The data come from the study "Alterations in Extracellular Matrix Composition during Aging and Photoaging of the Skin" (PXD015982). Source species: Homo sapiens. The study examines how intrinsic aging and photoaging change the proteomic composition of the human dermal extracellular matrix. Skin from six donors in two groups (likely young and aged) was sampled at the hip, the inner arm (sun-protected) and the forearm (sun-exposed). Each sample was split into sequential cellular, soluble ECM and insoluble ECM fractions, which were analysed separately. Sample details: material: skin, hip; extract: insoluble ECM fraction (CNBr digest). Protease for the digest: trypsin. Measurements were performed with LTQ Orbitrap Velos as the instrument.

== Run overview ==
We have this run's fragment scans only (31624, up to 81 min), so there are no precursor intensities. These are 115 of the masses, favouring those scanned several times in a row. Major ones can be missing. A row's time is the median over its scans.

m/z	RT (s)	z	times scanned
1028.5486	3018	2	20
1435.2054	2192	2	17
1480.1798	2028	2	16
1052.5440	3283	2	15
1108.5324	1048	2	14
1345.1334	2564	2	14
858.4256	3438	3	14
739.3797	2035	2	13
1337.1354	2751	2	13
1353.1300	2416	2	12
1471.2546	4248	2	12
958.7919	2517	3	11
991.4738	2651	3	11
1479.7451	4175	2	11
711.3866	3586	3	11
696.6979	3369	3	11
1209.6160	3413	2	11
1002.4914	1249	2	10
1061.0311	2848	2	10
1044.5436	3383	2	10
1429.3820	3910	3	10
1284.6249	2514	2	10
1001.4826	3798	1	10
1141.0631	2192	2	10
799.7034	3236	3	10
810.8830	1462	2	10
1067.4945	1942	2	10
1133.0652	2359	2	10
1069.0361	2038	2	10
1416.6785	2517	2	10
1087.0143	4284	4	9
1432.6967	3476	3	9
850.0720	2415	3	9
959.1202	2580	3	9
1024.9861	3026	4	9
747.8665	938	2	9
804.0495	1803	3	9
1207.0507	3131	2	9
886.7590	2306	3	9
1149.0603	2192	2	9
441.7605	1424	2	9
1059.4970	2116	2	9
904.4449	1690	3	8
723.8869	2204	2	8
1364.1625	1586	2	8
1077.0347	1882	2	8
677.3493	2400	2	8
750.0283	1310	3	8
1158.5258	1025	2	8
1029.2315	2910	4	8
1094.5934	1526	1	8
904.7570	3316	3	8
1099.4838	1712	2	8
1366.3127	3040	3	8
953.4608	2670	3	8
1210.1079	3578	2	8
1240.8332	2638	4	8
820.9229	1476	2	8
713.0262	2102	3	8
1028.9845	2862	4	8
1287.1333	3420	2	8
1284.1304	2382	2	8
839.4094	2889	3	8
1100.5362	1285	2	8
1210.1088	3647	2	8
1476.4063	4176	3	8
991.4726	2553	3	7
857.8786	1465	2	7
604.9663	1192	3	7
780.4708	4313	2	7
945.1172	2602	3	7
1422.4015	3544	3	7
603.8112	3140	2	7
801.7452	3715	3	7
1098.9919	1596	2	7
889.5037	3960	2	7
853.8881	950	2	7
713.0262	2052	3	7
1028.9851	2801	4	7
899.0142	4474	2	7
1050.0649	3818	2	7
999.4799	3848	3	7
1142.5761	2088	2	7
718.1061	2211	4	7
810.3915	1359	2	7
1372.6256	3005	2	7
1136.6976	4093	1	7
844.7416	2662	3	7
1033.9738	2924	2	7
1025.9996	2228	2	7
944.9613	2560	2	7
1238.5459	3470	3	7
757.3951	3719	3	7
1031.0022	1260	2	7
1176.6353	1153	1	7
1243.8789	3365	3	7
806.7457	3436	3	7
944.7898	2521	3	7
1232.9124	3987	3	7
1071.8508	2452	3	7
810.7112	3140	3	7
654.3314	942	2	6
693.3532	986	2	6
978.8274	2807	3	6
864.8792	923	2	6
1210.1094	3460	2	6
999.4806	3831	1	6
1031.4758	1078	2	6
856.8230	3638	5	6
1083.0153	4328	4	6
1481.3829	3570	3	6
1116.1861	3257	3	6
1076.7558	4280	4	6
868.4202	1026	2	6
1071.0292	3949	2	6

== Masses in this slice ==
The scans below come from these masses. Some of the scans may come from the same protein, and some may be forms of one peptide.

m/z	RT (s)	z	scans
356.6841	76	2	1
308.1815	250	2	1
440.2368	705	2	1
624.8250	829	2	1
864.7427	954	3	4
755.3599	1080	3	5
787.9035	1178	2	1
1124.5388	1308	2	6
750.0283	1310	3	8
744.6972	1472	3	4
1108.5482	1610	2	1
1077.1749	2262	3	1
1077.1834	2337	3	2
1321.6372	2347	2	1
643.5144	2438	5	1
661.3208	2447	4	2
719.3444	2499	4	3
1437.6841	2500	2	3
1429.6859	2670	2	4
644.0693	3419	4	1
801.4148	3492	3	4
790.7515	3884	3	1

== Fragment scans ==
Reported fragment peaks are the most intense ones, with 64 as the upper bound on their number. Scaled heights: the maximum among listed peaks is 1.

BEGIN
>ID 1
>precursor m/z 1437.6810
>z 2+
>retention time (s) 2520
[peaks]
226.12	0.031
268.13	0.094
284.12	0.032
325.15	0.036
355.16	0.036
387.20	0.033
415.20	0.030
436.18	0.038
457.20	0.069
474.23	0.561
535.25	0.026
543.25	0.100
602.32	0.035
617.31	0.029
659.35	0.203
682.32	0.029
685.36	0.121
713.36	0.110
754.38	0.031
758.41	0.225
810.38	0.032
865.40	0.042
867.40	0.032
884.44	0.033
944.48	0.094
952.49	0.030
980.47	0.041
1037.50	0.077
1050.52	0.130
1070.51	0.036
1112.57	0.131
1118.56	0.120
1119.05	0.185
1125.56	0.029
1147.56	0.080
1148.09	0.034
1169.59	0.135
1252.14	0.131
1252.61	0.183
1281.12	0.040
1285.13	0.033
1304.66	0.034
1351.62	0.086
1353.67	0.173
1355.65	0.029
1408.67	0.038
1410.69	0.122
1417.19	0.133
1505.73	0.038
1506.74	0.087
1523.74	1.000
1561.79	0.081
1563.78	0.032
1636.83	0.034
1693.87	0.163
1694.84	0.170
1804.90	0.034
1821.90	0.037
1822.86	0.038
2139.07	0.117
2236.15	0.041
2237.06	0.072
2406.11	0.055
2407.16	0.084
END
Peptide: GEQGPP[Oxidation]GPP[Oxidation]GFQGLP[Oxidation]GPSGPAGEVGKP[Oxidation]GER
Chance of being right: 65%
Protein: Collagen alpha-2(I) chain (COL1A2, P08123), if the peptide is right
Annotation: 474.23 -> y4 | 602.32 -> y5 | 659.35 -> y6 | 758.41 -> y7 | 944.48 -> y9 | 1112.57 -> y11 | 1169.59 -> y12 | 1353.67 -> y14 | 1410.69 -> y15 | 1523.74 -> y16 | 1636.83 -> y17 | 1693.87 -> y18 | 1821.90 -> y19 | 2139.07 -> y22 | 1118.56 -> y23(2+) | 1351.62 -> b14 | 457.20 -> y4-NH3 | 1505.73 -> y16-H2O | 1804.90 -> y19-NH3 | 226.12 -> GPA internal | 268.13 -> GPP[Oxidation] internal | 325.15 -> GPP[Oxidation]G internal | 355.16 -> P[Oxidation]GPS internal | 415.20 -> PP[Oxidation]GF internal | 535.25 -> PP[Oxidation]GPP[Oxidation]G internal | 543.25 -> PP[Oxidation]GFQ internal

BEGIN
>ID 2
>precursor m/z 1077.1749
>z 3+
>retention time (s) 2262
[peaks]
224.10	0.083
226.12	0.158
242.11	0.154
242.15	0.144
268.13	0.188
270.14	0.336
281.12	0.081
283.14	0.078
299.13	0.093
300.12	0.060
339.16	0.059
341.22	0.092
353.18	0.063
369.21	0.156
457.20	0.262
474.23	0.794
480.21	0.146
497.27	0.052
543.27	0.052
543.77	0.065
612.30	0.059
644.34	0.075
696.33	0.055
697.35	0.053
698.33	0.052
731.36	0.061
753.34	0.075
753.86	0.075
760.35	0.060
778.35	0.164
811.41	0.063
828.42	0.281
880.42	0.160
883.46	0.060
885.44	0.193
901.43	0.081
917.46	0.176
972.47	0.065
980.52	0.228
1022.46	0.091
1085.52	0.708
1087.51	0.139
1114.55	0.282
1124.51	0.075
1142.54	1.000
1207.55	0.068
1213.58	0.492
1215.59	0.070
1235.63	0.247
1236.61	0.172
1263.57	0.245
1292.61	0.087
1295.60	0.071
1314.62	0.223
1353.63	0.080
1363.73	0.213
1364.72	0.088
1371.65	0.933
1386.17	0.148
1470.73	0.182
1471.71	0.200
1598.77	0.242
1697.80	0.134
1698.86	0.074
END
Peptide: GPSGPP[Oxidation]GPDGNKGEP[Oxidation]GVVGAVGTAGP[Oxidation]SGPSGLP[Oxidation]GER
Chance of being right: 35%
Protein: Collagen alpha-2(I) chain (COL1A2, P08123), if the peptide is right
Annotation: 474.23 -> y4 | 644.34 -> y6 | 731.36 -> y7 | 828.42 -> y8 | 885.44 -> y9 | 972.47 -> y10 | 1085.52 -> y11 | 543.27 -> y11(2+) | 1142.54 -> y12 | 1213.58 -> y13 | 1314.62 -> y14 | 1371.65 -> y15 | 1470.73 -> y16 | 1598.77 -> y18 | 242.11 -> b3 | 299.13 -> b4 | 778.35 -> b9 | 1263.57 -> b14 | 880.42 -> b20(2+) | 457.20 -> y4-NH3 | 811.41 -> y8-NH3 | 1353.63 -> y15-H2O | 224.10 -> b3-H2O | 281.12 -> b4-H2O | 268.13 -> GPP[Oxidation] internal | 270.14 -> P[Oxidation]GV internal | 300.12 -> GEP[Oxidation] internal | 339.16 -> PSGP internal | 369.21 -> P[Oxidation]GVV internal | 480.21 -> PP[Oxidation]GPD internal | 497.27 -> P[Oxidation]GVVGA internal | 543.77 -> y11(2+) 13C

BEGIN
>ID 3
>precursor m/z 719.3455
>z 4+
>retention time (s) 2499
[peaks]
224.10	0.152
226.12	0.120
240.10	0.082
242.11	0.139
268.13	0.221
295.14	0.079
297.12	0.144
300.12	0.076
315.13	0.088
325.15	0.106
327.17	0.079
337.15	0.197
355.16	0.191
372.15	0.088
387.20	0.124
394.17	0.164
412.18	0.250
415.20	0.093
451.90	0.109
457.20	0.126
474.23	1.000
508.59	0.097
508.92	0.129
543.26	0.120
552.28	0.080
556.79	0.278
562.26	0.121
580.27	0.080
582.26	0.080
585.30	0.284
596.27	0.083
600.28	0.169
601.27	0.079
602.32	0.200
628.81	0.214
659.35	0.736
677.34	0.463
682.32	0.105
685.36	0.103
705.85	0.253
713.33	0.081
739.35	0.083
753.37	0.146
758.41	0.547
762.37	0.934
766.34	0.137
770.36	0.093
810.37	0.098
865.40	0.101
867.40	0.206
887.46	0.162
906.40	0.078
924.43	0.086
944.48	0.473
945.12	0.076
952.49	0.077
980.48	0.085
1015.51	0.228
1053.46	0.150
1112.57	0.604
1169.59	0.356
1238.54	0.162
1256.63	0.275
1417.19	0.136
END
Peptide: GEQGPP[Oxidation]GPP[Oxidation]GFQGLP[Oxidation]GPSGPAGEVGKP[Oxidation]GER
Chance of being right: 60%
Protein: Collagen alpha-2(I) chain (COL1A2, P08123), if the peptide is right
Annotation: 474.23 -> y4 | 602.32 -> y5 | 659.35 -> y6 | 758.41 -> y7 | 887.46 -> y8 | 944.48 -> y9 | 1015.51 -> y10 | 1112.57 -> y11 | 556.79 -> y11(2+) | 1169.59 -> y12 | 585.30 -> y12(2+) | 1256.63 -> y13 | 628.81 -> y13(2+) | 677.34 -> y14(2+) | 451.90 -> y14(3+) | 705.85 -> y15(2+) | 762.37 -> y16(2+) | 508.59 -> y16(3+) | 315.13 -> b3 | 372.15 -> b4 | 1053.46 -> b11 | 1238.54 -> b13 | 457.20 -> y4-NH3 | 753.37 -> y16-H2O(2+) | 297.12 -> b3-H2O | 224.10 -> GPS-H2O internal | 226.12 -> GPA internal | 242.11 -> GPS internal | 268.13 -> GPP[Oxidation] internal | 300.12 -> P[Oxidation]GE internal | 325.15 -> GPP[Oxidation]G internal | 355.16 -> P[Oxidation]GPS internal | 412.18 -> EQGP internal | 415.20 -> PP[Oxidation]GF internal | 543.26 -> PP[Oxidation]GFQ internal | 600.28 -> PP[Oxidation]GFQG internal | 508.92 -> y16(3+) 13C

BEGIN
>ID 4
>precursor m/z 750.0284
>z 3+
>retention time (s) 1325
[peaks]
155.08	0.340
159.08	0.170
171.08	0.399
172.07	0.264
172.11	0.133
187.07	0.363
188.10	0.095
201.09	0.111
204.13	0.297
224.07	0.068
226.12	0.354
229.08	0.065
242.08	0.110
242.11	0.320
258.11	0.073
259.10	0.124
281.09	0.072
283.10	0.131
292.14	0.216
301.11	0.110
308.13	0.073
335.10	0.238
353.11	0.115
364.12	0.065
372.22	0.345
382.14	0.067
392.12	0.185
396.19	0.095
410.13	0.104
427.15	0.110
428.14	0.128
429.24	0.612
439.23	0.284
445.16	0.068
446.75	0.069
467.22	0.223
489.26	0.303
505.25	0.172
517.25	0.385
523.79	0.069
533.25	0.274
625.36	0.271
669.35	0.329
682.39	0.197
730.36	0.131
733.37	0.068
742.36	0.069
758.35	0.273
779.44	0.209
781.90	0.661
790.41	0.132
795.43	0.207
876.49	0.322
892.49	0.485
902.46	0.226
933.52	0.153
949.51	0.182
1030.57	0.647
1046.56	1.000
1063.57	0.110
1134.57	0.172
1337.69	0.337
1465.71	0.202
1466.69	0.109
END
Peptide: GENGSP[Oxidation]GAPGAPGHPGPP[Oxidation]GPVGPAGK
Chance of being right: 60%
Runners-up: GENGSP[Oxidation]GAPGAPGHP[Oxidation]GPPGPVGPAGK (prob. 10%)
Localization is not certain.
Protein: Collagen alpha-1(III) chain (COL3A1, P02461), if the peptide is right
Annotation (top candidate): 204.13 -> y2 | 372.22 -> y4 | 429.24 -> y5 | 625.36 -> y7 | 682.39 -> y8 | 795.43 -> y9 | 892.49 -> y10 | 446.75 -> y10(2+) | 949.51 -> y11 | 1046.56 -> y12 | 523.79 -> y12(2+) | 1337.69 -> y15 | 669.35 -> y15(2+) | 781.90 -> y18(2+) | 902.46 -> y21(2+) | 187.07 -> b2 | 301.11 -> b3 | 445.16 -> b5 | 283.10 -> b3-H2O | 427.15 -> b5-H2O | 428.14 -> b5-NH3 | 159.08 -> a2 | 155.08 -> PG internal | 171.08 -> P[Oxidation]G internal | 172.07 -> NG internal | 201.09 -> SP[Oxidation] internal | 226.12 -> GAP internal | 242.11 -> P[Oxidation]GA internal | 258.11 -> GSP[Oxidation] internal | 259.10 -> NGS internal | 292.14 -> PGH internal | 396.19 -> P[Oxidation]GAPG internal | 467.22 -> P[Oxidation]GAPGA internal | 517.25 -> PGAPGH internal

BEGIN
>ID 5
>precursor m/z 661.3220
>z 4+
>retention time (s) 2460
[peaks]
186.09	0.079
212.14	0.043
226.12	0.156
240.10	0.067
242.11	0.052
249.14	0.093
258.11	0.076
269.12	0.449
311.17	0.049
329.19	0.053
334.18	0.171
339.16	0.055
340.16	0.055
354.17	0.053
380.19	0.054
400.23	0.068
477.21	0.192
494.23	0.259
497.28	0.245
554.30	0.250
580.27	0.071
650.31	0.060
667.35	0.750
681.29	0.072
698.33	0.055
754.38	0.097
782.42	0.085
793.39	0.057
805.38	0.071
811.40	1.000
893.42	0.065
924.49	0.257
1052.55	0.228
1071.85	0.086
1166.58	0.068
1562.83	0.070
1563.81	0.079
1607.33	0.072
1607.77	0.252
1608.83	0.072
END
Peptide: GFPGNPGAP[Oxidation]GSPGPAGQQGAIGSP[Oxidation]GPAGPR
Chance of being right: 15%
Runners-up: GFPGNPGAPGSP[Oxidation]GPAGQQGAIGSP[Oxidation]GPAGPR (prob. 15%)
Localization is not certain.
Protein: Collagen alpha-1(III) chain (COL3A1, P02461), if the peptide is right
Annotation (top candidate): 329.19 -> y3 | 400.23 -> y4 | 497.28 -> y5 | 249.14 -> y5(2+) | 554.30 -> y6 | 667.35 -> y7 | 334.18 -> y7(2+) | 754.38 -> y8 | 811.40 -> y9 | 924.49 -> y10 | 1052.55 -> y12 | 698.33 -> b8 | 793.39 -> y9-H2O | 681.29 -> b8-NH3 | 186.09 -> GQ internal | 226.12 -> PGA internal | 240.10 -> P[Oxidation]GS-H2O internal | 242.11 -> GAP[Oxidation] internal | 258.11 -> P[Oxidation]GS internal | 269.12 -> PGN internal | 339.16 -> PGAP[Oxidation] internal | 340.16 -> NPGA internal | 380.19 -> PGPAG internal | 494.23 -> PGNPGA internal

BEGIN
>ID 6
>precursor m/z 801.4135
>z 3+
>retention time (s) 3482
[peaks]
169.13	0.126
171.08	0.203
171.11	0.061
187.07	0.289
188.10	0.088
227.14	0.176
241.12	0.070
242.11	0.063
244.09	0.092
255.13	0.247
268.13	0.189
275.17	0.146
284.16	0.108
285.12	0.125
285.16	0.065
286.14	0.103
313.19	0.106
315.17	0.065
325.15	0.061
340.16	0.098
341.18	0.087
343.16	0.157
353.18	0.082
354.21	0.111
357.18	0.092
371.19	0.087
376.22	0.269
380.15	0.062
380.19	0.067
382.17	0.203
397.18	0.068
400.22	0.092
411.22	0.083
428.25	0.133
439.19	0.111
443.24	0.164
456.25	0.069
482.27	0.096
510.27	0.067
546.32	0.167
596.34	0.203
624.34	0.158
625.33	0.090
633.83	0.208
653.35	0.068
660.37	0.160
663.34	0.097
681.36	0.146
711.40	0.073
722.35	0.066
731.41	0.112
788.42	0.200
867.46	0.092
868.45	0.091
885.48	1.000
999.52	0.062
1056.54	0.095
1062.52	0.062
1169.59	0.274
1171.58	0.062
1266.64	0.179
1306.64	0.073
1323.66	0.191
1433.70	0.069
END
Peptide: GEVGLP[Oxidation]GLSGPVGPP[Oxidation]GNPGANGLTGAK
Chance of being right: 70%
Runners-up: GEVGLPGLSGP[Oxidation]VGPP[Oxidation]GNPGANGLTGAK (prob. 5%)
Localization is not certain.
Protein: Collagen alpha-2(I) chain (COL1A2, P08123), if the peptide is right
Annotation (top candidate): 275.17 -> y3 | 376.22 -> y4 | 546.32 -> y6 | 660.37 -> y7 | 731.41 -> y8 | 788.42 -> y9 | 885.48 -> y10 | 443.24 -> y10(2+) | 999.52 -> y11 | 1056.54 -> y12 | 1169.59 -> y13 | 1266.64 -> y14 | 633.83 -> y14(2+) | 1323.66 -> y15 | 187.07 -> b2 | 286.14 -> b3 | 343.16 -> b4 | 456.25 -> b5 | 867.46 -> y10-H2O | 868.45 -> y10-NH3 | 1306.64 -> y15-NH3 | 268.13 -> b3-H2O | 325.15 -> b4-H2O | 315.17 -> a4 | 428.25 -> a5 | 171.08 -> P[Oxidation]G internal | 171.11 -> GL internal | 227.14 -> LP[Oxidation] internal | 242.11 -> SGP internal | 284.16 -> GLP[Oxidation] internal | 285.12 -> P[Oxidation]GN internal | 285.16 -> NGL internal | 340.16 -> NPGA internal | 341.18 -> GLP[Oxidation]G internal | 371.19 -> P[Oxidation]GLS internal | 382.17 -> PP[Oxidation]GN internal | 397.18 -> PGANG internal | 439.19 -> P[Oxidation]GNPG internal | 510.27 -> PGANGL internal

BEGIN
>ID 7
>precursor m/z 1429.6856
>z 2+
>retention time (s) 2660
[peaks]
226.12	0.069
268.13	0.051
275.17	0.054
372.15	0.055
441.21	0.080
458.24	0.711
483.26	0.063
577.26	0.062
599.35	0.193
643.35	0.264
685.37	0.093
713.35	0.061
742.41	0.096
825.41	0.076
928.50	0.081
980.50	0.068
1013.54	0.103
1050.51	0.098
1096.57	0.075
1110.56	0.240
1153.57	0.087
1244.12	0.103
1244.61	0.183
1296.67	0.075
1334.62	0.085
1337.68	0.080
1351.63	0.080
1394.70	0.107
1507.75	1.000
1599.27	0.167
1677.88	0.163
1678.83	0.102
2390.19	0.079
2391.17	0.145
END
Peptide: GEQGPP[Oxidation]GPP[Oxidation]GFQGLP[Oxidation]GPSGPAGEVGKPGER
Chance of being right: 35%
Protein: Collagen alpha-2(I) chain (COL1A2, P08123), if the peptide is right
Annotation: 458.24 -> y4 | 643.35 -> y6 | 742.41 -> y7 | 928.50 -> y9 | 1096.57 -> y11 | 1153.57 -> y12 | 1337.68 -> y14 | 1394.70 -> y15 | 1507.75 -> y16 | 1677.88 -> y18 | 1110.56 -> y23(2+) | 2390.19 -> y25 | 1244.12 -> y26(2+) | 372.15 -> b4 | 1351.63 -> b14 | 441.21 -> y4-NH3 | 1334.62 -> b14-NH3 | 226.12 -> GPA internal | 268.13 -> GPP[Oxidation] internal | 1244.61 -> y26(2+) 13C

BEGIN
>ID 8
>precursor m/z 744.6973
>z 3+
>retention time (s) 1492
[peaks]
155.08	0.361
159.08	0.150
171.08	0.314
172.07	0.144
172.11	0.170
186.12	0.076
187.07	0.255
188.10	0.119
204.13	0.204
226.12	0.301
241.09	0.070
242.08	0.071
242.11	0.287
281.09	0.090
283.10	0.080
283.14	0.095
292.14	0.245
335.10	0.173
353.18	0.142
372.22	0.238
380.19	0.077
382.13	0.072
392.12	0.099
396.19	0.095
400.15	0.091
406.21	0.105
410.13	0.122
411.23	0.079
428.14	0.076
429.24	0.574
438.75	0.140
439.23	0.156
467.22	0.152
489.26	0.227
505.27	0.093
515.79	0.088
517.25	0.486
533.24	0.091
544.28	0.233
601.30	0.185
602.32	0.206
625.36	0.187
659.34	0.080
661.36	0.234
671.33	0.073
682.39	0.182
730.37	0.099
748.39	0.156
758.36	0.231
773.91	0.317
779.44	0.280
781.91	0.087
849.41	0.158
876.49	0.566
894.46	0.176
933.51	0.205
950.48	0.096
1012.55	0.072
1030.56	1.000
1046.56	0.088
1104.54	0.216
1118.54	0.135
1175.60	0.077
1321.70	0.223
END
Peptide: GENGSP[Oxidation]GAPGAPGHPGPPGPVGPAGK
Chance of being right: 45%
Runners-up: GENGSPGAP[Oxidation]GAPGHPGPPGPVGPAGK (prob. 25%)
Localization is not certain.
Protein: Collagen alpha-1(III) chain (COL3A1, P02461), if the peptide is right
Annotation (top candidate): 204.13 -> y2 | 372.22 -> y4 | 429.24 -> y5 | 625.36 -> y7 | 682.39 -> y8 | 779.44 -> y9 | 876.49 -> y10 | 438.75 -> y10(2+) | 933.51 -> y11 | 1030.56 -> y12 | 515.79 -> y12(2+) | 1321.70 -> y15 | 661.36 -> y15(2+) | 773.91 -> y18(2+) | 894.46 -> y21(2+) | 187.07 -> b2 | 186.12 -> y2-H2O | 283.10 -> b3-H2O | 428.14 -> b5-NH3 | 159.08 -> a2 | 155.08 -> PG internal | 171.08 -> P[Oxidation]G internal | 172.07 -> NG internal | 226.12 -> GAP internal | 242.11 -> P[Oxidation]GA internal | 283.14 -> GAPG internal | 292.14 -> PGH internal | 380.19 -> PGAPG internal | 396.19 -> P[Oxidation]GAPG internal | 406.21 -> PGPPG internal | 467.22 -> P[Oxidation]GAPGA internal | 505.27 -> PPGPVG internal | 517.25 -> PGAPGH internal

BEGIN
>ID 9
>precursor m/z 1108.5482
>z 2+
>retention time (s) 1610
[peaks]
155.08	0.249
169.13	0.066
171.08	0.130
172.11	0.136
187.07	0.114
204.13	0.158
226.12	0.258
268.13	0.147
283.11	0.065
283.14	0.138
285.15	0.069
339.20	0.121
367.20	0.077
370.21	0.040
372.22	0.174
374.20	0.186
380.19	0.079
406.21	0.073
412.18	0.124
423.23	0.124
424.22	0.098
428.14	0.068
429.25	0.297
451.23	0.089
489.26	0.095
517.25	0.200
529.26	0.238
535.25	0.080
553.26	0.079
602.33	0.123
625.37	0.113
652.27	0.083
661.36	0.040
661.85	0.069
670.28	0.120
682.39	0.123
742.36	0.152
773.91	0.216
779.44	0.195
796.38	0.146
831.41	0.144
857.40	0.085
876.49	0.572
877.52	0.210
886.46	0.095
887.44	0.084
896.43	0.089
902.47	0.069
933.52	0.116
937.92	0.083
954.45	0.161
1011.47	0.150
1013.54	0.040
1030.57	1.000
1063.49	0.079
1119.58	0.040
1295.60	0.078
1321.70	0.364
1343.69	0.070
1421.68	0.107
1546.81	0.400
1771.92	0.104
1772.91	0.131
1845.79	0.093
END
Peptide: GENGSPGAPGAPGHPGPPGPVGPAGK
Chance of being right: 99%
Protein: Collagen alpha-1(III) chain (COL3A1, P02461)
Annotation: 204.13 -> y2 | 372.22 -> y4 | 429.25 -> y5 | 625.37 -> y7 | 682.39 -> y8 | 779.44 -> y9 | 876.49 -> y10 | 933.52 -> y11 | 1030.57 -> y12 | 1321.70 -> y15 | 661.36 -> y15(2+) | 1546.81 -> y18 | 773.91 -> y18(2+) | 1771.92 -> y21 | 886.46 -> y21(2+) | 187.07 -> b2 | 670.28 -> b8 | 1013.54 -> y12-NH3 | 283.11 -> b3-H2O | 428.14 -> b5-NH3 | 652.27 -> b8-H2O | 155.08 -> PG internal | 226.12 -> PGA internal | 283.14 -> GAPG internal | 380.19 -> PGAPG internal | 406.21 -> PGPPG internal | 451.23 -> PGAPGA internal | 517.25 -> PGAPGH internal | 1772.91 -> y21 13C

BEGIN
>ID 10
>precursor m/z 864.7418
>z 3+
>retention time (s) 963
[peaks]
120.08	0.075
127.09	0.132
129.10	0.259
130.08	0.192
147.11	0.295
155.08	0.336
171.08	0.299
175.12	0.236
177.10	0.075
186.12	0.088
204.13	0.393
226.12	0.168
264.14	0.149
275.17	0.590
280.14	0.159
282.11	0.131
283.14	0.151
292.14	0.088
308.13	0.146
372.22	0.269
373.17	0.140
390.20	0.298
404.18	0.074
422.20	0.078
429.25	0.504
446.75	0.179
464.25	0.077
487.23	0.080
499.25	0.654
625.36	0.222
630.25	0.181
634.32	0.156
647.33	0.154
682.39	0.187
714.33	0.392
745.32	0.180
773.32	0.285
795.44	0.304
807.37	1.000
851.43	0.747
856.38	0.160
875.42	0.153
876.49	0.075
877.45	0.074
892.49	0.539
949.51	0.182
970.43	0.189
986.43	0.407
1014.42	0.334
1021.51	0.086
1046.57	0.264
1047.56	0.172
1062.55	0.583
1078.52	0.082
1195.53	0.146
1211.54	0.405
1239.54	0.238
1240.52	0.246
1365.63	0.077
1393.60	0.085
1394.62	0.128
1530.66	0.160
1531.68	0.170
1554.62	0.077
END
Against scan 9, this peptide measures about 376.12 Da heavier. Recurring here: that scan's y2, y4, y5, y7 and y8.
Peptide: GDRGENGSP[Oxidation]GAPGAPGHP[Oxidation]GPP[Oxidation]GPVGPAGK
Chance of being right: 70%
Protein: Collagen alpha-1(III) chain (COL3A1, P02461), if the peptide is right
Annotation: 147.11 -> y1 | 204.13 -> y2 | 275.17 -> y3 | 372.22 -> y4 | 429.25 -> y5 | 625.36 -> y7 | 682.39 -> y8 | 795.44 -> y9 | 892.49 -> y10 | 446.75 -> y10(2+) | 949.51 -> y11 | 1062.55 -> y12 | 773.32 -> b8 | 1014.42 -> b11 | 1239.54 -> b14 | 1393.60 -> b16 | 1530.66 -> b17 | 129.10 -> y1-H2O | 130.08 -> y1-NH3 | 186.12 -> y2-H2O | 745.32 -> a8 | 986.43 -> a11 | 1211.54 -> a14 | 226.12 -> GAP internal | 283.14 -> GAPG internal | 308.13 -> GHP[Oxidation] internal | 464.25 -> PP[Oxidation]GPV internal | 1531.68 -> b17 13C

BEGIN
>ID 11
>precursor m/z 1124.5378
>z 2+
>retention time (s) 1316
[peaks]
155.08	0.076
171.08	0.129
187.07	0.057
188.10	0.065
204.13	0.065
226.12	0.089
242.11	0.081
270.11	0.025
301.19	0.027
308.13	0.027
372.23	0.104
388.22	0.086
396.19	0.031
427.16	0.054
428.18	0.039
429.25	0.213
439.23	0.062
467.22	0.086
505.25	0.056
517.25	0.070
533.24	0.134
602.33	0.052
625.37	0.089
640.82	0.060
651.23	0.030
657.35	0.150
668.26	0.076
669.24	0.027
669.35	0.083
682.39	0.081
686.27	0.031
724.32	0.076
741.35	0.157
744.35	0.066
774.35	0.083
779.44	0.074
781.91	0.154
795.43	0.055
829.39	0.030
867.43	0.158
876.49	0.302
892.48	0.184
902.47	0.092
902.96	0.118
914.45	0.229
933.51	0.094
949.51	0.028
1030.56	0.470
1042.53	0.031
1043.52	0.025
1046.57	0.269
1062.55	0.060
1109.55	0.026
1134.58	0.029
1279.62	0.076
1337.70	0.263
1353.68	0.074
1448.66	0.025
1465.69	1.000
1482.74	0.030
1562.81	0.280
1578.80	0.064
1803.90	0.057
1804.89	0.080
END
Against scan 9, this peptide measures about 31.98 Da heavier. Shared peaks include scan 9's y4, y5, y7, y8, y9, y10, y11 and y12. Shifted by that mass, divided by the ion's charge: scan 9's y21 to 1803.90, y21(2+) to 902.47.
Peptide: GENGSP[Oxidation]GAPGAP[Oxidation]GHPGPPGPVGPAGK
Chance of being right: 60%
Runners-up: GENGSP[Oxidation]GAPGAPGHP[Oxidation]GPPGPVGPAGK (prob. 10%)
Localization is not certain.
Protein: Collagen alpha-1(III) chain (COL3A1, P02461), if the peptide is right
Annotation (top candidate): 204.13 -> y2 | 372.23 -> y4 | 429.25 -> y5 | 625.37 -> y7 | 682.39 -> y8 | 779.44 -> y9 | 876.49 -> y10 | 933.51 -> y11 | 1030.56 -> y12 | 1337.70 -> y15 | 669.35 -> y15(2+) | 1562.81 -> y18 | 781.91 -> y18(2+) | 1803.90 -> y21 | 902.47 -> y21(2+) | 187.07 -> b2 | 686.27 -> b8 | 427.16 -> b5-H2O | 668.26 -> b8-H2O | 669.24 -> b8-NH3 | 226.12 -> GAP internal | 242.11 -> P[Oxidation]GA internal | 308.13 -> P[Oxidation]GH internal | 396.19 -> P[Oxidation]GAPG internal | 467.22 -> P[Oxidation]GAPGA internal | 533.24 -> PGAP[Oxidation]GH internal | 1804.89 -> y21 13C

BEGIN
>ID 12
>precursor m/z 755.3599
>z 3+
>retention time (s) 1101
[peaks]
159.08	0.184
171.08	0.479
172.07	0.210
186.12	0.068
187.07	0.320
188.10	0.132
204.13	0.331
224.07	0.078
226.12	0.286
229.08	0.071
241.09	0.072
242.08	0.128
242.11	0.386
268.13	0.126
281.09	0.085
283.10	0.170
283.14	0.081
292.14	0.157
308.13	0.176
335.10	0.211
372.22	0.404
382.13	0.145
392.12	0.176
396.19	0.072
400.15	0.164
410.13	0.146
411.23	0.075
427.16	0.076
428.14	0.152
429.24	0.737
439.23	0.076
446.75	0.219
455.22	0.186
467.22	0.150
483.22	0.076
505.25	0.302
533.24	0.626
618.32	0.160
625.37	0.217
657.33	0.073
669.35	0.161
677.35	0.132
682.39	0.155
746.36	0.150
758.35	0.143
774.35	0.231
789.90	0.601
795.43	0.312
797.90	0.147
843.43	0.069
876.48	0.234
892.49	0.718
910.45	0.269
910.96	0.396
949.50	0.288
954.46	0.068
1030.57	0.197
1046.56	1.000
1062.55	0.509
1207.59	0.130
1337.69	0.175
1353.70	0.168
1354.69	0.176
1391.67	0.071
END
Peptide: GENGSP[Oxidation]GAP[Oxidation]GAPGHPGPP[Oxidation]GPVGPAGK
Chance of being right: 30%
Runners-up: GENGSP[Oxidation]GAPGAPGHP[Oxidation]GPP[Oxidation]GPVGPAGK (prob. 15%); GENGSP[Oxidation]GAPGAP[Oxidation]GHPGPP[Oxidation]GPVGPAGK (prob. 15%); GENGSPGAP[Oxidation]GAPGHP[Oxidation]GPP[Oxidation]GPVGPAGK (prob. 5%)
Localization is not certain.
Protein: Collagen alpha-1(III) chain (COL3A1, P02461), if the peptide is right
Annotation (top candidate): 204.13 -> y2 | 372.22 -> y4 | 429.24 -> y5 | 625.37 -> y7 | 682.39 -> y8 | 795.43 -> y9 | 892.49 -> y10 | 446.75 -> y10(2+) | 949.50 -> y11 | 1046.56 -> y12 | 1337.69 -> y15 | 669.35 -> y15(2+) | 789.90 -> y18(2+) | 910.45 -> y21(2+) | 187.07 -> b2 | 186.12 -> y2-H2O | 283.10 -> b3-H2O | 427.16 -> b5-H2O | 428.14 -> b5-NH3 | 159.08 -> a2 | 171.08 -> P[Oxidation]G internal | 172.07 -> NG internal | 226.12 -> GAP internal | 242.11 -> P[Oxidation]GA internal | 268.13 -> GPP[Oxidation] internal | 283.14 -> GAPG internal | 292.14 -> PGH internal | 396.19 -> P[Oxidation]GAPG internal | 483.22 -> P[Oxidation]GAP[Oxidation]GA internal | 533.24 -> P[Oxidation]GAPGH internal

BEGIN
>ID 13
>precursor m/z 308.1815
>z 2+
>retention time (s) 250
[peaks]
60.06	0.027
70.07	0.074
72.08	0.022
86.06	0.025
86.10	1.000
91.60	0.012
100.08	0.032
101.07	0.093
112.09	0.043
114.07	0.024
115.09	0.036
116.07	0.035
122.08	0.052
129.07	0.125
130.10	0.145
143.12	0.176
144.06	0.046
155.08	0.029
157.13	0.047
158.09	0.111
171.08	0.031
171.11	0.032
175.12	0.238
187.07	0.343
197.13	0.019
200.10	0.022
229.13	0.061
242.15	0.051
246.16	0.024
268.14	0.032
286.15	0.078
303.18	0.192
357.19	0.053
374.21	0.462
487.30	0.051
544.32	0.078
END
Peptide: AGLAGAR
Chance of being right: 99%
Protein: Collagen alpha-2(I) chain (COL1A2, P08123) (or a close relative)
Annotation: 175.12 -> y1 | 246.16 -> y2 | 303.18 -> y3 | 374.21 -> y4 | 487.30 -> y5 | 544.32 -> y6 | 129.07 -> b2 | 242.15 -> b3 | 158.09 -> y1-NH3 | 229.13 -> y2-NH3 | 286.15 -> y3-NH3 | 357.19 -> y4-NH3 | 101.07 -> a2 | 143.12 -> GL-CO internal | 171.11 -> GL internal | 200.10 -> AGA internal | 86.10 -> imm(L/I) | 112.09 -> imm(R-NH3)

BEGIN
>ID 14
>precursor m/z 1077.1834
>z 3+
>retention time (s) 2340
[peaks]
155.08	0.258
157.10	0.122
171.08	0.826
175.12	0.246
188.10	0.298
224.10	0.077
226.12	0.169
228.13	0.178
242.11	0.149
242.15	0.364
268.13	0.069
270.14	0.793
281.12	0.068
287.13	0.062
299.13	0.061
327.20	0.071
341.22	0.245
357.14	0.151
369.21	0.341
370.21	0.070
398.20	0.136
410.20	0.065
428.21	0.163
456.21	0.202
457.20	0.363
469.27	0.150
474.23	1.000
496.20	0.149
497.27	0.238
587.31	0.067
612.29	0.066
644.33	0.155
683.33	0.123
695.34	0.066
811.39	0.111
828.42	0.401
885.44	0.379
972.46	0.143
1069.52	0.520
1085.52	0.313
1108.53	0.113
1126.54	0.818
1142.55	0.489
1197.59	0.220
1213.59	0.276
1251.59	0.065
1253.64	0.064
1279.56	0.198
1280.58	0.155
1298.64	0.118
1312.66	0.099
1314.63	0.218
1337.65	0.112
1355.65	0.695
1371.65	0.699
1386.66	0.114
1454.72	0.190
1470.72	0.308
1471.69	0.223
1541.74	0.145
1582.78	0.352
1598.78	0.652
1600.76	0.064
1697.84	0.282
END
Peptide: GPSGP[Oxidation]P[Oxidation]GPDGNKGEP[Oxidation]GVVGAVGTAGPSGPSGLP[Oxidation]GER
Chance of being right: 35%
Runners-up: GPSGPP[Oxidation]GP[Oxidation]DGNKGEP[Oxidation]GVVGAVGTAGPSGPSGLP[Oxidation]GER (prob. 35%)
Localization is not certain.
Protein: Collagen alpha-2(I) chain (COL1A2, P08123), if the peptide is right
Annotation (top candidate): 175.12 -> y1 | 474.23 -> y4 | 587.31 -> y5 | 644.33 -> y6 | 828.42 -> y8 | 885.44 -> y9 | 1069.52 -> y11 | 1126.54 -> y12 | 1197.59 -> y13 | 1298.64 -> y14 | 1355.65 -> y15 | 1454.72 -> y16 | 1582.78 -> y18 | 155.08 -> b2 | 242.11 -> b3 | 299.13 -> b4 | 1279.56 -> b14 | 287.13 -> y2-NH3 | 457.20 -> y4-NH3 | 811.39 -> y8-NH3 | 1108.53 -> y12-H2O | 1337.65 -> y15-H2O | 224.10 -> b3-H2O | 281.12 -> b4-H2O | 157.10 -> GV internal | 171.08 -> GP[Oxidation] internal | 226.12 -> AGP internal | 228.13 -> VGA internal | 268.13 -> P[Oxidation]GP internal | 270.14 -> P[Oxidation]GV internal | 327.20 -> VVGA internal | 357.14 -> GEP[Oxidation]G internal | 369.21 -> P[Oxidation]GVV internal | 428.21 -> KGEP[Oxidation] internal | 496.20 -> P[Oxidation]P[Oxidation]GPD internal | 497.27 -> P[Oxidation]GVVGA internal

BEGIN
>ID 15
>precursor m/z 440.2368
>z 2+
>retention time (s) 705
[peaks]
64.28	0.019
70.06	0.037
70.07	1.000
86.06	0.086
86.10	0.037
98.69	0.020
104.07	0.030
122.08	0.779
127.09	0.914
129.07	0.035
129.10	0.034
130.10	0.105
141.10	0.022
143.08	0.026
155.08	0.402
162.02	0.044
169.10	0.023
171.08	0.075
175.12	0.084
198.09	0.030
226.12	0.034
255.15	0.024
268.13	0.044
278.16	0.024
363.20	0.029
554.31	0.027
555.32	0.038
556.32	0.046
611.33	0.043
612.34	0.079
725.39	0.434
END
Peptide: GPP[Oxidation]GP[Oxidation]PGLR
Chance of being right: 35%
Protein: Collagen alpha-2(I) chain (COL1A2, P08123) (or a close relative), if the peptide is right
Annotation: 175.12 -> y1 | 278.16 -> y5(2+) | 612.34 -> y6 | 725.39 -> y7 | 363.20 -> y7(2+) | 155.08 -> b2 | 268.13 -> b3 | 127.09 -> a2 | 143.08 -> P[Oxidation]G-CO internal | 171.08 -> P[Oxidation]G internal | 70.07 -> imm(P) | 86.10 -> imm(L/I)

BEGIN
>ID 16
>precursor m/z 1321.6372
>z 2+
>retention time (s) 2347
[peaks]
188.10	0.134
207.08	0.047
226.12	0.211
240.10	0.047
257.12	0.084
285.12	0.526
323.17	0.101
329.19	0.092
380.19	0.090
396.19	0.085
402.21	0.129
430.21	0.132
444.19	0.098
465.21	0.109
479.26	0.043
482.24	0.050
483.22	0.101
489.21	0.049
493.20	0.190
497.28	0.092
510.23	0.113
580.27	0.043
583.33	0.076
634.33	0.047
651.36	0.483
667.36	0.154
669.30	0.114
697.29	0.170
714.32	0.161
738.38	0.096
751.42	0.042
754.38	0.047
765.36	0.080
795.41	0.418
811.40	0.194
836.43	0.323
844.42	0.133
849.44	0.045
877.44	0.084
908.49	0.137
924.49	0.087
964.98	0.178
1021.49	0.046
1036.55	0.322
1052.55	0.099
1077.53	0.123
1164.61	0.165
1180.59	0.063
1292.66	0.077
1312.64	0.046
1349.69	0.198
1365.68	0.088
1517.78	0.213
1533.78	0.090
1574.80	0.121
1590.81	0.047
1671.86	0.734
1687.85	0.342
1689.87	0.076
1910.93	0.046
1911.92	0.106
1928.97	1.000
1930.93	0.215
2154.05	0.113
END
Peptide: GFP[Oxidation]GNPGAP[Oxidation]GSPGPAGQQGAIGSPGPAGPR
Chance of being right: 50%
Runners-up: GFP[Oxidation]GNPGAPGSP[Oxidation]GPAGQQGAIGSPGPAGPR (prob. 20%)
Localization is not certain.
Protein: Collagen alpha-1(III) chain (COL3A1, P02461), if the peptide is right
Annotation (top candidate): 329.19 -> y3 | 497.28 -> y5 | 651.36 -> y7 | 738.38 -> y8 | 795.41 -> y9 | 908.49 -> y10 | 1036.55 -> y12 | 1164.61 -> y13 | 1292.66 -> y14 | 1349.69 -> y15 | 1517.78 -> y17 | 1574.80 -> y18 | 1671.86 -> y19 | 836.43 -> y19(2+) | 1928.97 -> y22 | 964.98 -> y22(2+) | 2154.05 -> y25 | 1077.53 -> y25(2+) | 489.21 -> b5 | 714.32 -> b8 | 634.33 -> y7-NH3 | 1910.93 -> y22-H2O | 1911.92 -> y22-NH3 | 697.29 -> b8-NH3 | 1312.64 -> precursor-H2O(2+) | 226.12 -> PGA internal | 257.12 -> QQ internal | 285.12 -> P[Oxidation]GN internal | 323.17 -> PGPA internal | 380.19 -> PGPAG internal | 396.19 -> PGAP[Oxidation]G internal | 482.24 -> PAGQQ internal | 483.22 -> PGAP[Oxidation]GS internal | 510.23 -> P[Oxidation]GNPGA internal

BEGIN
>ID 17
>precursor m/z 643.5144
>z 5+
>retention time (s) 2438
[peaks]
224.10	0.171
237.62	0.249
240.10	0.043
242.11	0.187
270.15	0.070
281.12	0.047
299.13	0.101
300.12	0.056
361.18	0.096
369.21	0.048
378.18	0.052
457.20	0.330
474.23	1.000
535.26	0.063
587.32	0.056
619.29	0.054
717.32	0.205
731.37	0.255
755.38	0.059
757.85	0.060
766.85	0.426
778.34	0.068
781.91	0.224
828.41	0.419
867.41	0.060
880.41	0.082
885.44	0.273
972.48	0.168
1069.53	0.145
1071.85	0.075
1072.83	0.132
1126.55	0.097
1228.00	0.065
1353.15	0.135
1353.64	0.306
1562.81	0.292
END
Peptide: GPSGPP[Oxidation]GPDGNKGEP[Oxidation]GVVGAVGTAGPSGPSGLP[Oxidation]GER
Chance of being right: 35%
Protein: Collagen alpha-2(I) chain (COL1A2, P08123), if the peptide is right
Annotation: 361.18 -> y3 | 474.23 -> y4 | 237.62 -> y4(2+) | 587.32 -> y5 | 731.37 -> y7 | 828.41 -> y8 | 885.44 -> y9 | 972.48 -> y10 | 1069.53 -> y11 | 535.26 -> y11(2+) | 1126.55 -> y12 | 1353.15 -> y30(2+) | 242.11 -> b3 | 299.13 -> b4 | 778.34 -> b9 | 717.32 -> b16(2+) | 766.85 -> b17(2+) | 880.41 -> b20(2+) | 457.20 -> y4-NH3 | 224.10 -> b3-H2O | 281.12 -> b4-H2O | 378.18 -> b5-H2O | 757.85 -> b17-H2O(2+) | 1071.85 -> precursor(3+) | 270.15 -> P[Oxidation]GV internal | 369.21 -> P[Oxidation]GVV internal

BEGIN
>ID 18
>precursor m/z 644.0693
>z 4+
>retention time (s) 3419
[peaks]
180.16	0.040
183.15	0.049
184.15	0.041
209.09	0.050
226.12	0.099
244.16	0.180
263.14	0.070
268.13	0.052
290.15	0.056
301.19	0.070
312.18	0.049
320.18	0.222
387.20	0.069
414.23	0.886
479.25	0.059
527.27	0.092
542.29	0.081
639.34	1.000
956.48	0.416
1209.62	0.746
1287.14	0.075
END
Peptide: GSDGSVGPVGPAGPIGSAGPP[Oxidation]GFPGAP[Oxidation]GPK
Chance of being right: 40%
Protein: Collagen alpha-2(I) chain (COL1A2, P08123), if the peptide is right
Annotation: 244.16 -> y2 | 301.19 -> y3 | 414.23 -> y4 | 542.29 -> y6 | 639.34 -> y7 | 320.18 -> y7(2+) | 956.48 -> y10 | 527.27 -> y11(2+) | 263.14 -> y6-NH3(2+) | 226.12 -> GPA internal | 268.13 -> GPP[Oxidation] internal

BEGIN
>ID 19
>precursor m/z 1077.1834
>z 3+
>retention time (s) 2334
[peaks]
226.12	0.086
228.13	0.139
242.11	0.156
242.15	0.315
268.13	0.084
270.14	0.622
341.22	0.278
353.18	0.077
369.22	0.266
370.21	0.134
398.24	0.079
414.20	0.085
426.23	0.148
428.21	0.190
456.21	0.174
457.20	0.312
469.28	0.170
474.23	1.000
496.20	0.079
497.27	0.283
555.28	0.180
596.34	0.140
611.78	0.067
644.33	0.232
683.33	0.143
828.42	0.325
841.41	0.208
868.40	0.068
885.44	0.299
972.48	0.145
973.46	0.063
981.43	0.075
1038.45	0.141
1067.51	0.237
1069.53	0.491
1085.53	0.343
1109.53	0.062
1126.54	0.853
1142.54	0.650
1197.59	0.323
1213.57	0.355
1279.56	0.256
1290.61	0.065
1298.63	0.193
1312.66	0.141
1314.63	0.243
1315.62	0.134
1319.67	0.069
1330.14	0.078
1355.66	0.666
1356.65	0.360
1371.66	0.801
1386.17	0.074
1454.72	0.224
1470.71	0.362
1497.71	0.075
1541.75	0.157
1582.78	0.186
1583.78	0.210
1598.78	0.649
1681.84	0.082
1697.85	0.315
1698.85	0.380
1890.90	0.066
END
Peptide: GPSGP[Oxidation]P[Oxidation]GPDGNKGEP[Oxidation]GVVGAVGTAGPSGPSGLP[Oxidation]GER
Chance of being right: 15%
Runners-up: GPSGPP[Oxidation]GP[Oxidation]DGNKGEP[Oxidation]GVVGAVGTAGPSGPSGLP[Oxidation]GER (prob. 15%)
Localization is not certain.
Protein: Collagen alpha-2(I) chain (COL1A2, P08123), if the peptide is right
Annotation (top candidate): 474.23 -> y4 | 644.33 -> y6 | 828.42 -> y8 | 885.44 -> y9 | 972.48 -> y10 | 1069.53 -> y11 | 1126.54 -> y12 | 1197.59 -> y13 | 1298.63 -> y14 | 1355.66 -> y15 | 1454.72 -> y16 | 1582.78 -> y18 | 1681.84 -> y19 | 242.11 -> b3 | 1279.56 -> b14 | 456.21 -> y4-H2O | 457.20 -> y4-NH3 | 868.40 -> y9-NH3 | 1109.53 -> y12-NH3 | 1315.62 -> y29-H2O(2+) | 226.12 -> AGP internal | 228.13 -> VGA internal | 268.13 -> P[Oxidation]GP internal | 270.14 -> P[Oxidation]GV internal | 369.22 -> P[Oxidation]GVV internal | 426.23 -> P[Oxidation]GVVG internal | 428.21 -> KGEP[Oxidation] internal | 496.20 -> P[Oxidation]P[Oxidation]GPD internal | 497.27 -> P[Oxidation]GVVGA internal | 1583.78 -> y18 13C

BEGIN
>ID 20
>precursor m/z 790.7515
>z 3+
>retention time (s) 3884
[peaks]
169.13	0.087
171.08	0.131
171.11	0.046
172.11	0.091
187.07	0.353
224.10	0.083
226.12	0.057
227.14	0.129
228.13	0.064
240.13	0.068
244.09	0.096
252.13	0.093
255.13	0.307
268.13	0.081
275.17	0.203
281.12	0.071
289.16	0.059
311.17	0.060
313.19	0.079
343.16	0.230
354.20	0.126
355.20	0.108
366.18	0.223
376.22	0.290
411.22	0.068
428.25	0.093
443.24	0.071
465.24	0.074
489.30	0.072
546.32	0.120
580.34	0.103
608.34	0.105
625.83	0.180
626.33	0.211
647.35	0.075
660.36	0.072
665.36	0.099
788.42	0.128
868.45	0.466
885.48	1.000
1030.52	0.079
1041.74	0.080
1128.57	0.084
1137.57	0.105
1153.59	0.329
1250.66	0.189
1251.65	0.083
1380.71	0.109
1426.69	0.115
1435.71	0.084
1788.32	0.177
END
Peptide: GEVGLPGLSGPVGPPGNPGANGLTGAK
Chance of being right: 90%
Protein: Collagen alpha-2(I) chain (COL1A2, P08123)
Annotation: 275.17 -> y3 | 376.22 -> y4 | 489.30 -> y5 | 546.32 -> y6 | 660.36 -> y7 | 788.42 -> y9 | 885.48 -> y10 | 443.24 -> y10(2+) | 1153.59 -> y13 | 625.83 -> y14(2+) | 187.07 -> b2 | 343.16 -> b4 | 868.45 -> y10-NH3 | 268.13 -> b3-H2O | 171.11 -> GL internal | 226.12 -> PGA internal | 252.13 -> GPP internal | 355.20 -> PGLS internal | 366.18 -> PPGN internal | 626.33 -> y14(2+) 13C

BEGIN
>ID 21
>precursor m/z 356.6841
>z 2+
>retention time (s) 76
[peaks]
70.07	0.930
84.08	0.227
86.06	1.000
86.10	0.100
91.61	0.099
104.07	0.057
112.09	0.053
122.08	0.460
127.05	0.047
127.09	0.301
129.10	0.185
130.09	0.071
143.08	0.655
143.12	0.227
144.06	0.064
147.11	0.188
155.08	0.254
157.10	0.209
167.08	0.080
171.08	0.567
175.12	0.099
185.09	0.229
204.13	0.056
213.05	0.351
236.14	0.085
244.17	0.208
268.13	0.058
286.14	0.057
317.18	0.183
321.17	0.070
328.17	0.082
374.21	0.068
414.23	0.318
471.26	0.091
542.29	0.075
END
Peptide: GP[Oxidation]AGPP[Oxidation]GK
Chance of being right: 75%
Protein: Collagen alpha-2(I) chain (COL1A2, P08123), if the peptide is right
Annotation: 147.11 -> y1 | 204.13 -> y2 | 317.18 -> y3 | 414.23 -> y4 | 471.26 -> y5 | 542.29 -> y6 | 328.17 -> y7(2+) | 171.08 -> b2 | 129.10 -> y1-H2O | 130.09 -> y1-NH3 | 143.08 -> a2 | 127.09 -> GP-CO internal | 155.08 -> GP internal | 157.10 -> P[Oxidation]A-CO internal | 185.09 -> P[Oxidation]A internal | 268.13 -> GPP[Oxidation] internal | 70.07 -> imm(P) | 84.08 -> imm(K-NH3)

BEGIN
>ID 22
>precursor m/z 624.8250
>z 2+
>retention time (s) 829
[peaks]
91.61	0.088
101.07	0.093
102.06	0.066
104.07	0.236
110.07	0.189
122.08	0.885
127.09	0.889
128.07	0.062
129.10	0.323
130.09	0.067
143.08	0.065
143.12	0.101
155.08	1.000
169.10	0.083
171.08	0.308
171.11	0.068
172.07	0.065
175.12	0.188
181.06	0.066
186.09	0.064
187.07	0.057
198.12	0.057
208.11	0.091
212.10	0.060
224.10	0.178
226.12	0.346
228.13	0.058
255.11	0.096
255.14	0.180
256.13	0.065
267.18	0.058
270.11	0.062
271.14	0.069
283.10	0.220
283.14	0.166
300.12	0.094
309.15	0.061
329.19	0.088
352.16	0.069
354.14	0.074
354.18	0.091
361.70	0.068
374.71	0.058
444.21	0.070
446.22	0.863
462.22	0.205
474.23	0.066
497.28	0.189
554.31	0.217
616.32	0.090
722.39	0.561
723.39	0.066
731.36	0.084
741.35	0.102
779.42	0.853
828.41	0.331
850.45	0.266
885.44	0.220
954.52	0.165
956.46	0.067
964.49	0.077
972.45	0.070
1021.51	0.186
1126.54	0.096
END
Peptide: GAVGNAGPAGPAGPR
Chance of being right: 99%
Protein: Collagen alpha-2(I) chain (COL1A2, P08123)
Annotation: 175.12 -> y1 | 329.19 -> y3 | 497.28 -> y5 | 554.31 -> y6 | 722.39 -> y8 | 361.70 -> y8(2+) | 779.42 -> y9 | 850.45 -> y10 | 964.49 -> y11 | 1021.51 -> y12 | 228.13 -> b3 | 255.14 -> y2-NH3 | 474.23 -> y11-NH3(2+) | 101.07 -> a2 | 226.12 -> AGP internal | 271.14 -> VGN internal | 283.14 -> GPAG internal

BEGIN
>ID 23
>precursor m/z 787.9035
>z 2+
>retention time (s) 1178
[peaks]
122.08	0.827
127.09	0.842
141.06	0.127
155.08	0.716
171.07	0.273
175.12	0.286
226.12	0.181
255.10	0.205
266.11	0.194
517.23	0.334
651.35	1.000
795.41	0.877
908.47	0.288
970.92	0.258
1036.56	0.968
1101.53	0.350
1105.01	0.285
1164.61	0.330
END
Peptide: GPAGQQGAIGSPGPAGPR
Chance of being right: 90%
Protein: Collagen alpha-1(III) chain (COL3A1, P02461)
Annotation: 175.12 -> y1 | 651.35 -> y7 | 795.41 -> y9 | 1036.56 -> y12 | 1164.61 -> y13 | 155.08 -> b2 | 226.12 -> b3 | 127.09 -> a2

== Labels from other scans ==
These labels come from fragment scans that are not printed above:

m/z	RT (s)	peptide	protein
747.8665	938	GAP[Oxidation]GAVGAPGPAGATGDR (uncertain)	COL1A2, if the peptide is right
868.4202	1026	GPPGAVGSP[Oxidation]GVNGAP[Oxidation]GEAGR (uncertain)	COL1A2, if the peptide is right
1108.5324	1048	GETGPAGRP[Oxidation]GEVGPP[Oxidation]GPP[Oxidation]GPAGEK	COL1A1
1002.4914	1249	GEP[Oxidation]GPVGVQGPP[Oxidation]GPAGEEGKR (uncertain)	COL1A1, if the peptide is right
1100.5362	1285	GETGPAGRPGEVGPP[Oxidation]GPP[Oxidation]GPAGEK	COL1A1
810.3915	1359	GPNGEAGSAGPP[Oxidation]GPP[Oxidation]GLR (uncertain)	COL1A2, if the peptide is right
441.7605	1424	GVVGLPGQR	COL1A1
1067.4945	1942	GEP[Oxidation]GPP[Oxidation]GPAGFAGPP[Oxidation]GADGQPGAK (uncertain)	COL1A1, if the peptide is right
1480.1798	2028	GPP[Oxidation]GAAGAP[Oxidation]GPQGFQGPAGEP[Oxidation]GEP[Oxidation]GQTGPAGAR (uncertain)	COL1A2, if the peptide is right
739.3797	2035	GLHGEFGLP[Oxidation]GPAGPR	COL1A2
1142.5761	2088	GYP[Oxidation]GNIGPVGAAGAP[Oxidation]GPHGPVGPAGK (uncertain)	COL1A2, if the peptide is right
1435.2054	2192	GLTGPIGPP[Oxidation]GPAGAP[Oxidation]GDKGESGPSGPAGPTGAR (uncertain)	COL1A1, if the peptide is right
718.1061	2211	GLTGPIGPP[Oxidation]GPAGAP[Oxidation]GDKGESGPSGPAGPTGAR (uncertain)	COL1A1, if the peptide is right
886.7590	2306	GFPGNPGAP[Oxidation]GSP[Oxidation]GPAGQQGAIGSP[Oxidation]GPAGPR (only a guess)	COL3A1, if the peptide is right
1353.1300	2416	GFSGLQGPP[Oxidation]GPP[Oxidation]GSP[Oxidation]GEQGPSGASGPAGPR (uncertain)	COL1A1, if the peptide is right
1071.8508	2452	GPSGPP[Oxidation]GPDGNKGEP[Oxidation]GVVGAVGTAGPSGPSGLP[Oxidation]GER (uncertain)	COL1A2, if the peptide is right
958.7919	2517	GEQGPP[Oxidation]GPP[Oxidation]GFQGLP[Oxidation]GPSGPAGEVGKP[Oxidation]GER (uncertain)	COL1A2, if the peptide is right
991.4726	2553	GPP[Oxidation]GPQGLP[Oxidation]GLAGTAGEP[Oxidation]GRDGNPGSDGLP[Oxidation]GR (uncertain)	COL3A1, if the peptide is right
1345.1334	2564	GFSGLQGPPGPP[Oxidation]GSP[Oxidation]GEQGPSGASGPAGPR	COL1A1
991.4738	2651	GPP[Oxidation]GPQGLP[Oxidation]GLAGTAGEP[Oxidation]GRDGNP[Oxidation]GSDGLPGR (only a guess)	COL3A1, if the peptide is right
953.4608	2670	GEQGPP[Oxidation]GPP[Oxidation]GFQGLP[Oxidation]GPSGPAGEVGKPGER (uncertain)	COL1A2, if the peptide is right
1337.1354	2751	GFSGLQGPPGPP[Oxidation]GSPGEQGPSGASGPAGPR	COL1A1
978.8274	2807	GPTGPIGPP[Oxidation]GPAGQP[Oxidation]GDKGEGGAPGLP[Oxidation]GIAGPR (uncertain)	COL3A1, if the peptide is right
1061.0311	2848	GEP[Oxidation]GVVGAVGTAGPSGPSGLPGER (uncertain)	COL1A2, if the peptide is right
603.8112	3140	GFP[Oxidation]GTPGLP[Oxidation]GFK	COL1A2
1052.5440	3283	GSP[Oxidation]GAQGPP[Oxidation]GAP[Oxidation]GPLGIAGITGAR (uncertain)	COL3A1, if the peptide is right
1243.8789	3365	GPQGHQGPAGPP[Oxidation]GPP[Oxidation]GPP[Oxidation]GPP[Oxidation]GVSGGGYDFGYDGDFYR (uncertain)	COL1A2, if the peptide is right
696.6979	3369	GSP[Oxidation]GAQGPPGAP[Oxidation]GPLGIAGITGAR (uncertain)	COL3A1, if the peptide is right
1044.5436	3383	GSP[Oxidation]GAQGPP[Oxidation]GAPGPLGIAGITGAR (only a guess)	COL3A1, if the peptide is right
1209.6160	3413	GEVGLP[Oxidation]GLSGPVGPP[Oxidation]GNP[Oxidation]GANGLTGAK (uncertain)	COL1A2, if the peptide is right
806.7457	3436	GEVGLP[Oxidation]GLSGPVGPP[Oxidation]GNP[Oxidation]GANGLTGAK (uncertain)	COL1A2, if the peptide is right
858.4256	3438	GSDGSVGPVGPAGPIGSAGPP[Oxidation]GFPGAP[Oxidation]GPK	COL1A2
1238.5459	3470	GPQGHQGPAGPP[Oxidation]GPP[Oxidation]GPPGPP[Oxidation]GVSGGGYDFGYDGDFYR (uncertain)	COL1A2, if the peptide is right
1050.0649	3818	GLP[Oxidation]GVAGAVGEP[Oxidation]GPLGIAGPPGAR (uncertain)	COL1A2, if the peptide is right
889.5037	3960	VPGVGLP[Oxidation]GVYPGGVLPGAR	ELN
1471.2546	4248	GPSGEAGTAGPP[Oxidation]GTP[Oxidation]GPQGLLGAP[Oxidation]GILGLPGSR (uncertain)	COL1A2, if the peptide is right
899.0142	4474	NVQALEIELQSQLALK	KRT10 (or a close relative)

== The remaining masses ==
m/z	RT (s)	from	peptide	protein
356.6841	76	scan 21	GP[Oxidation]AGPP[Oxidation]GK (uncertain)	COL1A2, if the peptide is right
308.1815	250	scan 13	AGLAGAR	COL1A2 (or a close relative)
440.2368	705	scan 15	GPP[Oxidation]GP[Oxidation]PGLR (only a guess)	COL1A2 (or a close relative), if the peptide is right
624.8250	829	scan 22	GAVGNAGPAGPAGPR	COL1A2
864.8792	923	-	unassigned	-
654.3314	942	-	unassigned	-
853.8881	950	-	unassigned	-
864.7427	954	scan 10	GDRGENGSP[Oxidation]GAPGAPGHP[Oxidation]GPP[Oxidation]GPVGPAGK (uncertain)	COL3A1, if the peptide is right
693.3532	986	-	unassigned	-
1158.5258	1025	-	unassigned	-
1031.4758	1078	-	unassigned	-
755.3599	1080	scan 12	GENGSP[Oxidation]GAP[Oxidation]GAPGHPGPP[Oxidation]GPVGPAGK (only a guess)	COL3A1, if the peptide is right
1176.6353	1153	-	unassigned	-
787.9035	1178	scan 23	GPAGQQGAIGSPGPAGPR	COL3A1
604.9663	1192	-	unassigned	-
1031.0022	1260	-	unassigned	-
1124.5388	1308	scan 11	GENGSP[Oxidation]GAPGAP[Oxidation]GHPGPPGPVGPAGK (uncertain)	COL3A1, if the peptide is right
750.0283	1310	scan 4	GENGSP[Oxidation]GAPGAPGHPGPP[Oxidation]GPVGPAGK (uncertain)	COL3A1, if the peptide is right
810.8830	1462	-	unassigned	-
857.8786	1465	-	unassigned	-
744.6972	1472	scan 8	GENGSP[Oxidation]GAPGAPGHPGPPGPVGPAGK (only a guess)	COL3A1, if the peptide is right
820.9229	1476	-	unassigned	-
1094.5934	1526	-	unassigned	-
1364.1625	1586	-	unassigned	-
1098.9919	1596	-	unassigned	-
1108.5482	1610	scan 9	GENGSPGAPGAPGHPGPPGPVGPAGK	COL3A1
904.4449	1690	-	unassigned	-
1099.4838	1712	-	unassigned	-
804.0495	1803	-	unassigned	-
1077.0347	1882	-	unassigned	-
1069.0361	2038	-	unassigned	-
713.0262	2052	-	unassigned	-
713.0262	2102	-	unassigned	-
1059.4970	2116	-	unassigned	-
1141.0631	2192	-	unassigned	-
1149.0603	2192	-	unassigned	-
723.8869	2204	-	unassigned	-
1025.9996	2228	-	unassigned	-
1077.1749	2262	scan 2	GPSGPP[Oxidation]GPDGNKGEP[Oxidation]GVVGAVGTAGP[Oxidation]SGPSGLP[Oxidation]GER (only a guess)	COL1A2, if the peptide is right
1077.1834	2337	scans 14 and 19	GPSGP[Oxidation]P[Oxidation]GPDGNKGEP[Oxidation]GVVGAVGTAGPSGPSGLP[Oxidation]GER (only a guess)	COL1A2, if the peptide is right
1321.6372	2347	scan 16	GFP[Oxidation]GNPGAP[Oxidation]GSPGPAGQQGAIGSPGPAGPR (only a guess)	COL3A1, if the peptide is right
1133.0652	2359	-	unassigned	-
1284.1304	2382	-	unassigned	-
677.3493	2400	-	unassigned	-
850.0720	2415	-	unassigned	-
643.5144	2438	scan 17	GPSGPP[Oxidation]GPDGNKGEP[Oxidation]GVVGAVGTAGPSGPSGLP[Oxidation]GER (only a guess)	COL1A2, if the peptide is right
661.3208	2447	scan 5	GFPGNPGAP[Oxidation]GSPGPAGQQGAIGSP[Oxidation]GPAGPR (only a guess)	COL3A1, if the peptide is right
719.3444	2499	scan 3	GEQGPP[Oxidation]GPP[Oxidation]GFQGLP[Oxidation]GPSGPAGEVGKP[Oxidation]GER (uncertain)	COL1A2, if the peptide is right
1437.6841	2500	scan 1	GEQGPP[Oxidation]GPP[Oxidation]GFQGLP[Oxidation]GPSGPAGEVGKP[Oxidation]GER (uncertain)	COL1A2, if the peptide is right
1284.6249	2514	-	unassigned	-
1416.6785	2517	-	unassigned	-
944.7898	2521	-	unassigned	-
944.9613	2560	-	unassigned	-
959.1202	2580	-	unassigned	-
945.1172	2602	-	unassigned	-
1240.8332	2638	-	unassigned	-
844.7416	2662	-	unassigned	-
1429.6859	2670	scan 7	GEQGPP[Oxidation]GPP[Oxidation]GFQGLP[Oxidation]GPSGPAGEVGKPGER (only a guess)	COL1A2, if the peptide is right
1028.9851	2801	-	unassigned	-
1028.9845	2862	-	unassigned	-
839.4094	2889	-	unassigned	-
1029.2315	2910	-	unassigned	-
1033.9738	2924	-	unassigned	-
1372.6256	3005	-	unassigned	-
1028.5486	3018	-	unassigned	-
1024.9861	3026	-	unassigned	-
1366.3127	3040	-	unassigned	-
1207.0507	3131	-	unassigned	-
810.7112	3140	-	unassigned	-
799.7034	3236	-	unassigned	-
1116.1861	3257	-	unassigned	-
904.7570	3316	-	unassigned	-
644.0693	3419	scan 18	GSDGSVGPVGPAGPIGSAGPP[Oxidation]GFPGAP[Oxidation]GPK (only a guess)	COL1A2, if the peptide is right
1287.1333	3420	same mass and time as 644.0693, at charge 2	GSDGSVGPVGPAGPIGSAGPP[Oxidation]GFPGAP[Oxidation]GPK (only a guess)	COL1A2, if the peptide is right
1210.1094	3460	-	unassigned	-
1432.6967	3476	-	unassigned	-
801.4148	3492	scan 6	GEVGLP[Oxidation]GLSGPVGPP[Oxidation]GNPGANGLTGAK (uncertain)	COL1A2, if the peptide is right
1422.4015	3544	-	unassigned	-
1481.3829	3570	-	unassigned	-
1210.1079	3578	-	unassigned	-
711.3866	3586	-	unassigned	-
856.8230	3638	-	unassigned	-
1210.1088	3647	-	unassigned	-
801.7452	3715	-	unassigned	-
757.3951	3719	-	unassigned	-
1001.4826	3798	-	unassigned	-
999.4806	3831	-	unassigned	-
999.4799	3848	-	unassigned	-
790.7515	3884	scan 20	GEVGLPGLSGPVGPPGNPGANGLTGAK	COL1A2
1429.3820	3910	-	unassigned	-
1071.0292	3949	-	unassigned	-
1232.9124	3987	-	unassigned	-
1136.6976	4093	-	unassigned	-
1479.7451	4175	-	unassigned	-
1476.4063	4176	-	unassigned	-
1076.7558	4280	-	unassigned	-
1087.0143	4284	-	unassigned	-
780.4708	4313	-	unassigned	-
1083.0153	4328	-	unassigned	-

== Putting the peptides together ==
- Scans 9 and 23: 2 peptides of Collagen alpha-1(III) chain (COL3A1, P02461). These scans cover residues 1035-1060 and 1122-1139 of its 1466 residues. Scans 4, 5, 8, 10, 11, 12 and 16 may belong here too.
- Scans 13, 20 and 22: 3 peptides of Collagen alpha-2(I) chain (COL1A2, P08123). These scans cover residues 268-309 and 513-519 of its 1366 residues. 1 of the peptides could also come from a close relative. Scans 1, 2, 3, 6, 7, 14, 15, 17, 18, 19 and 21 may belong here too.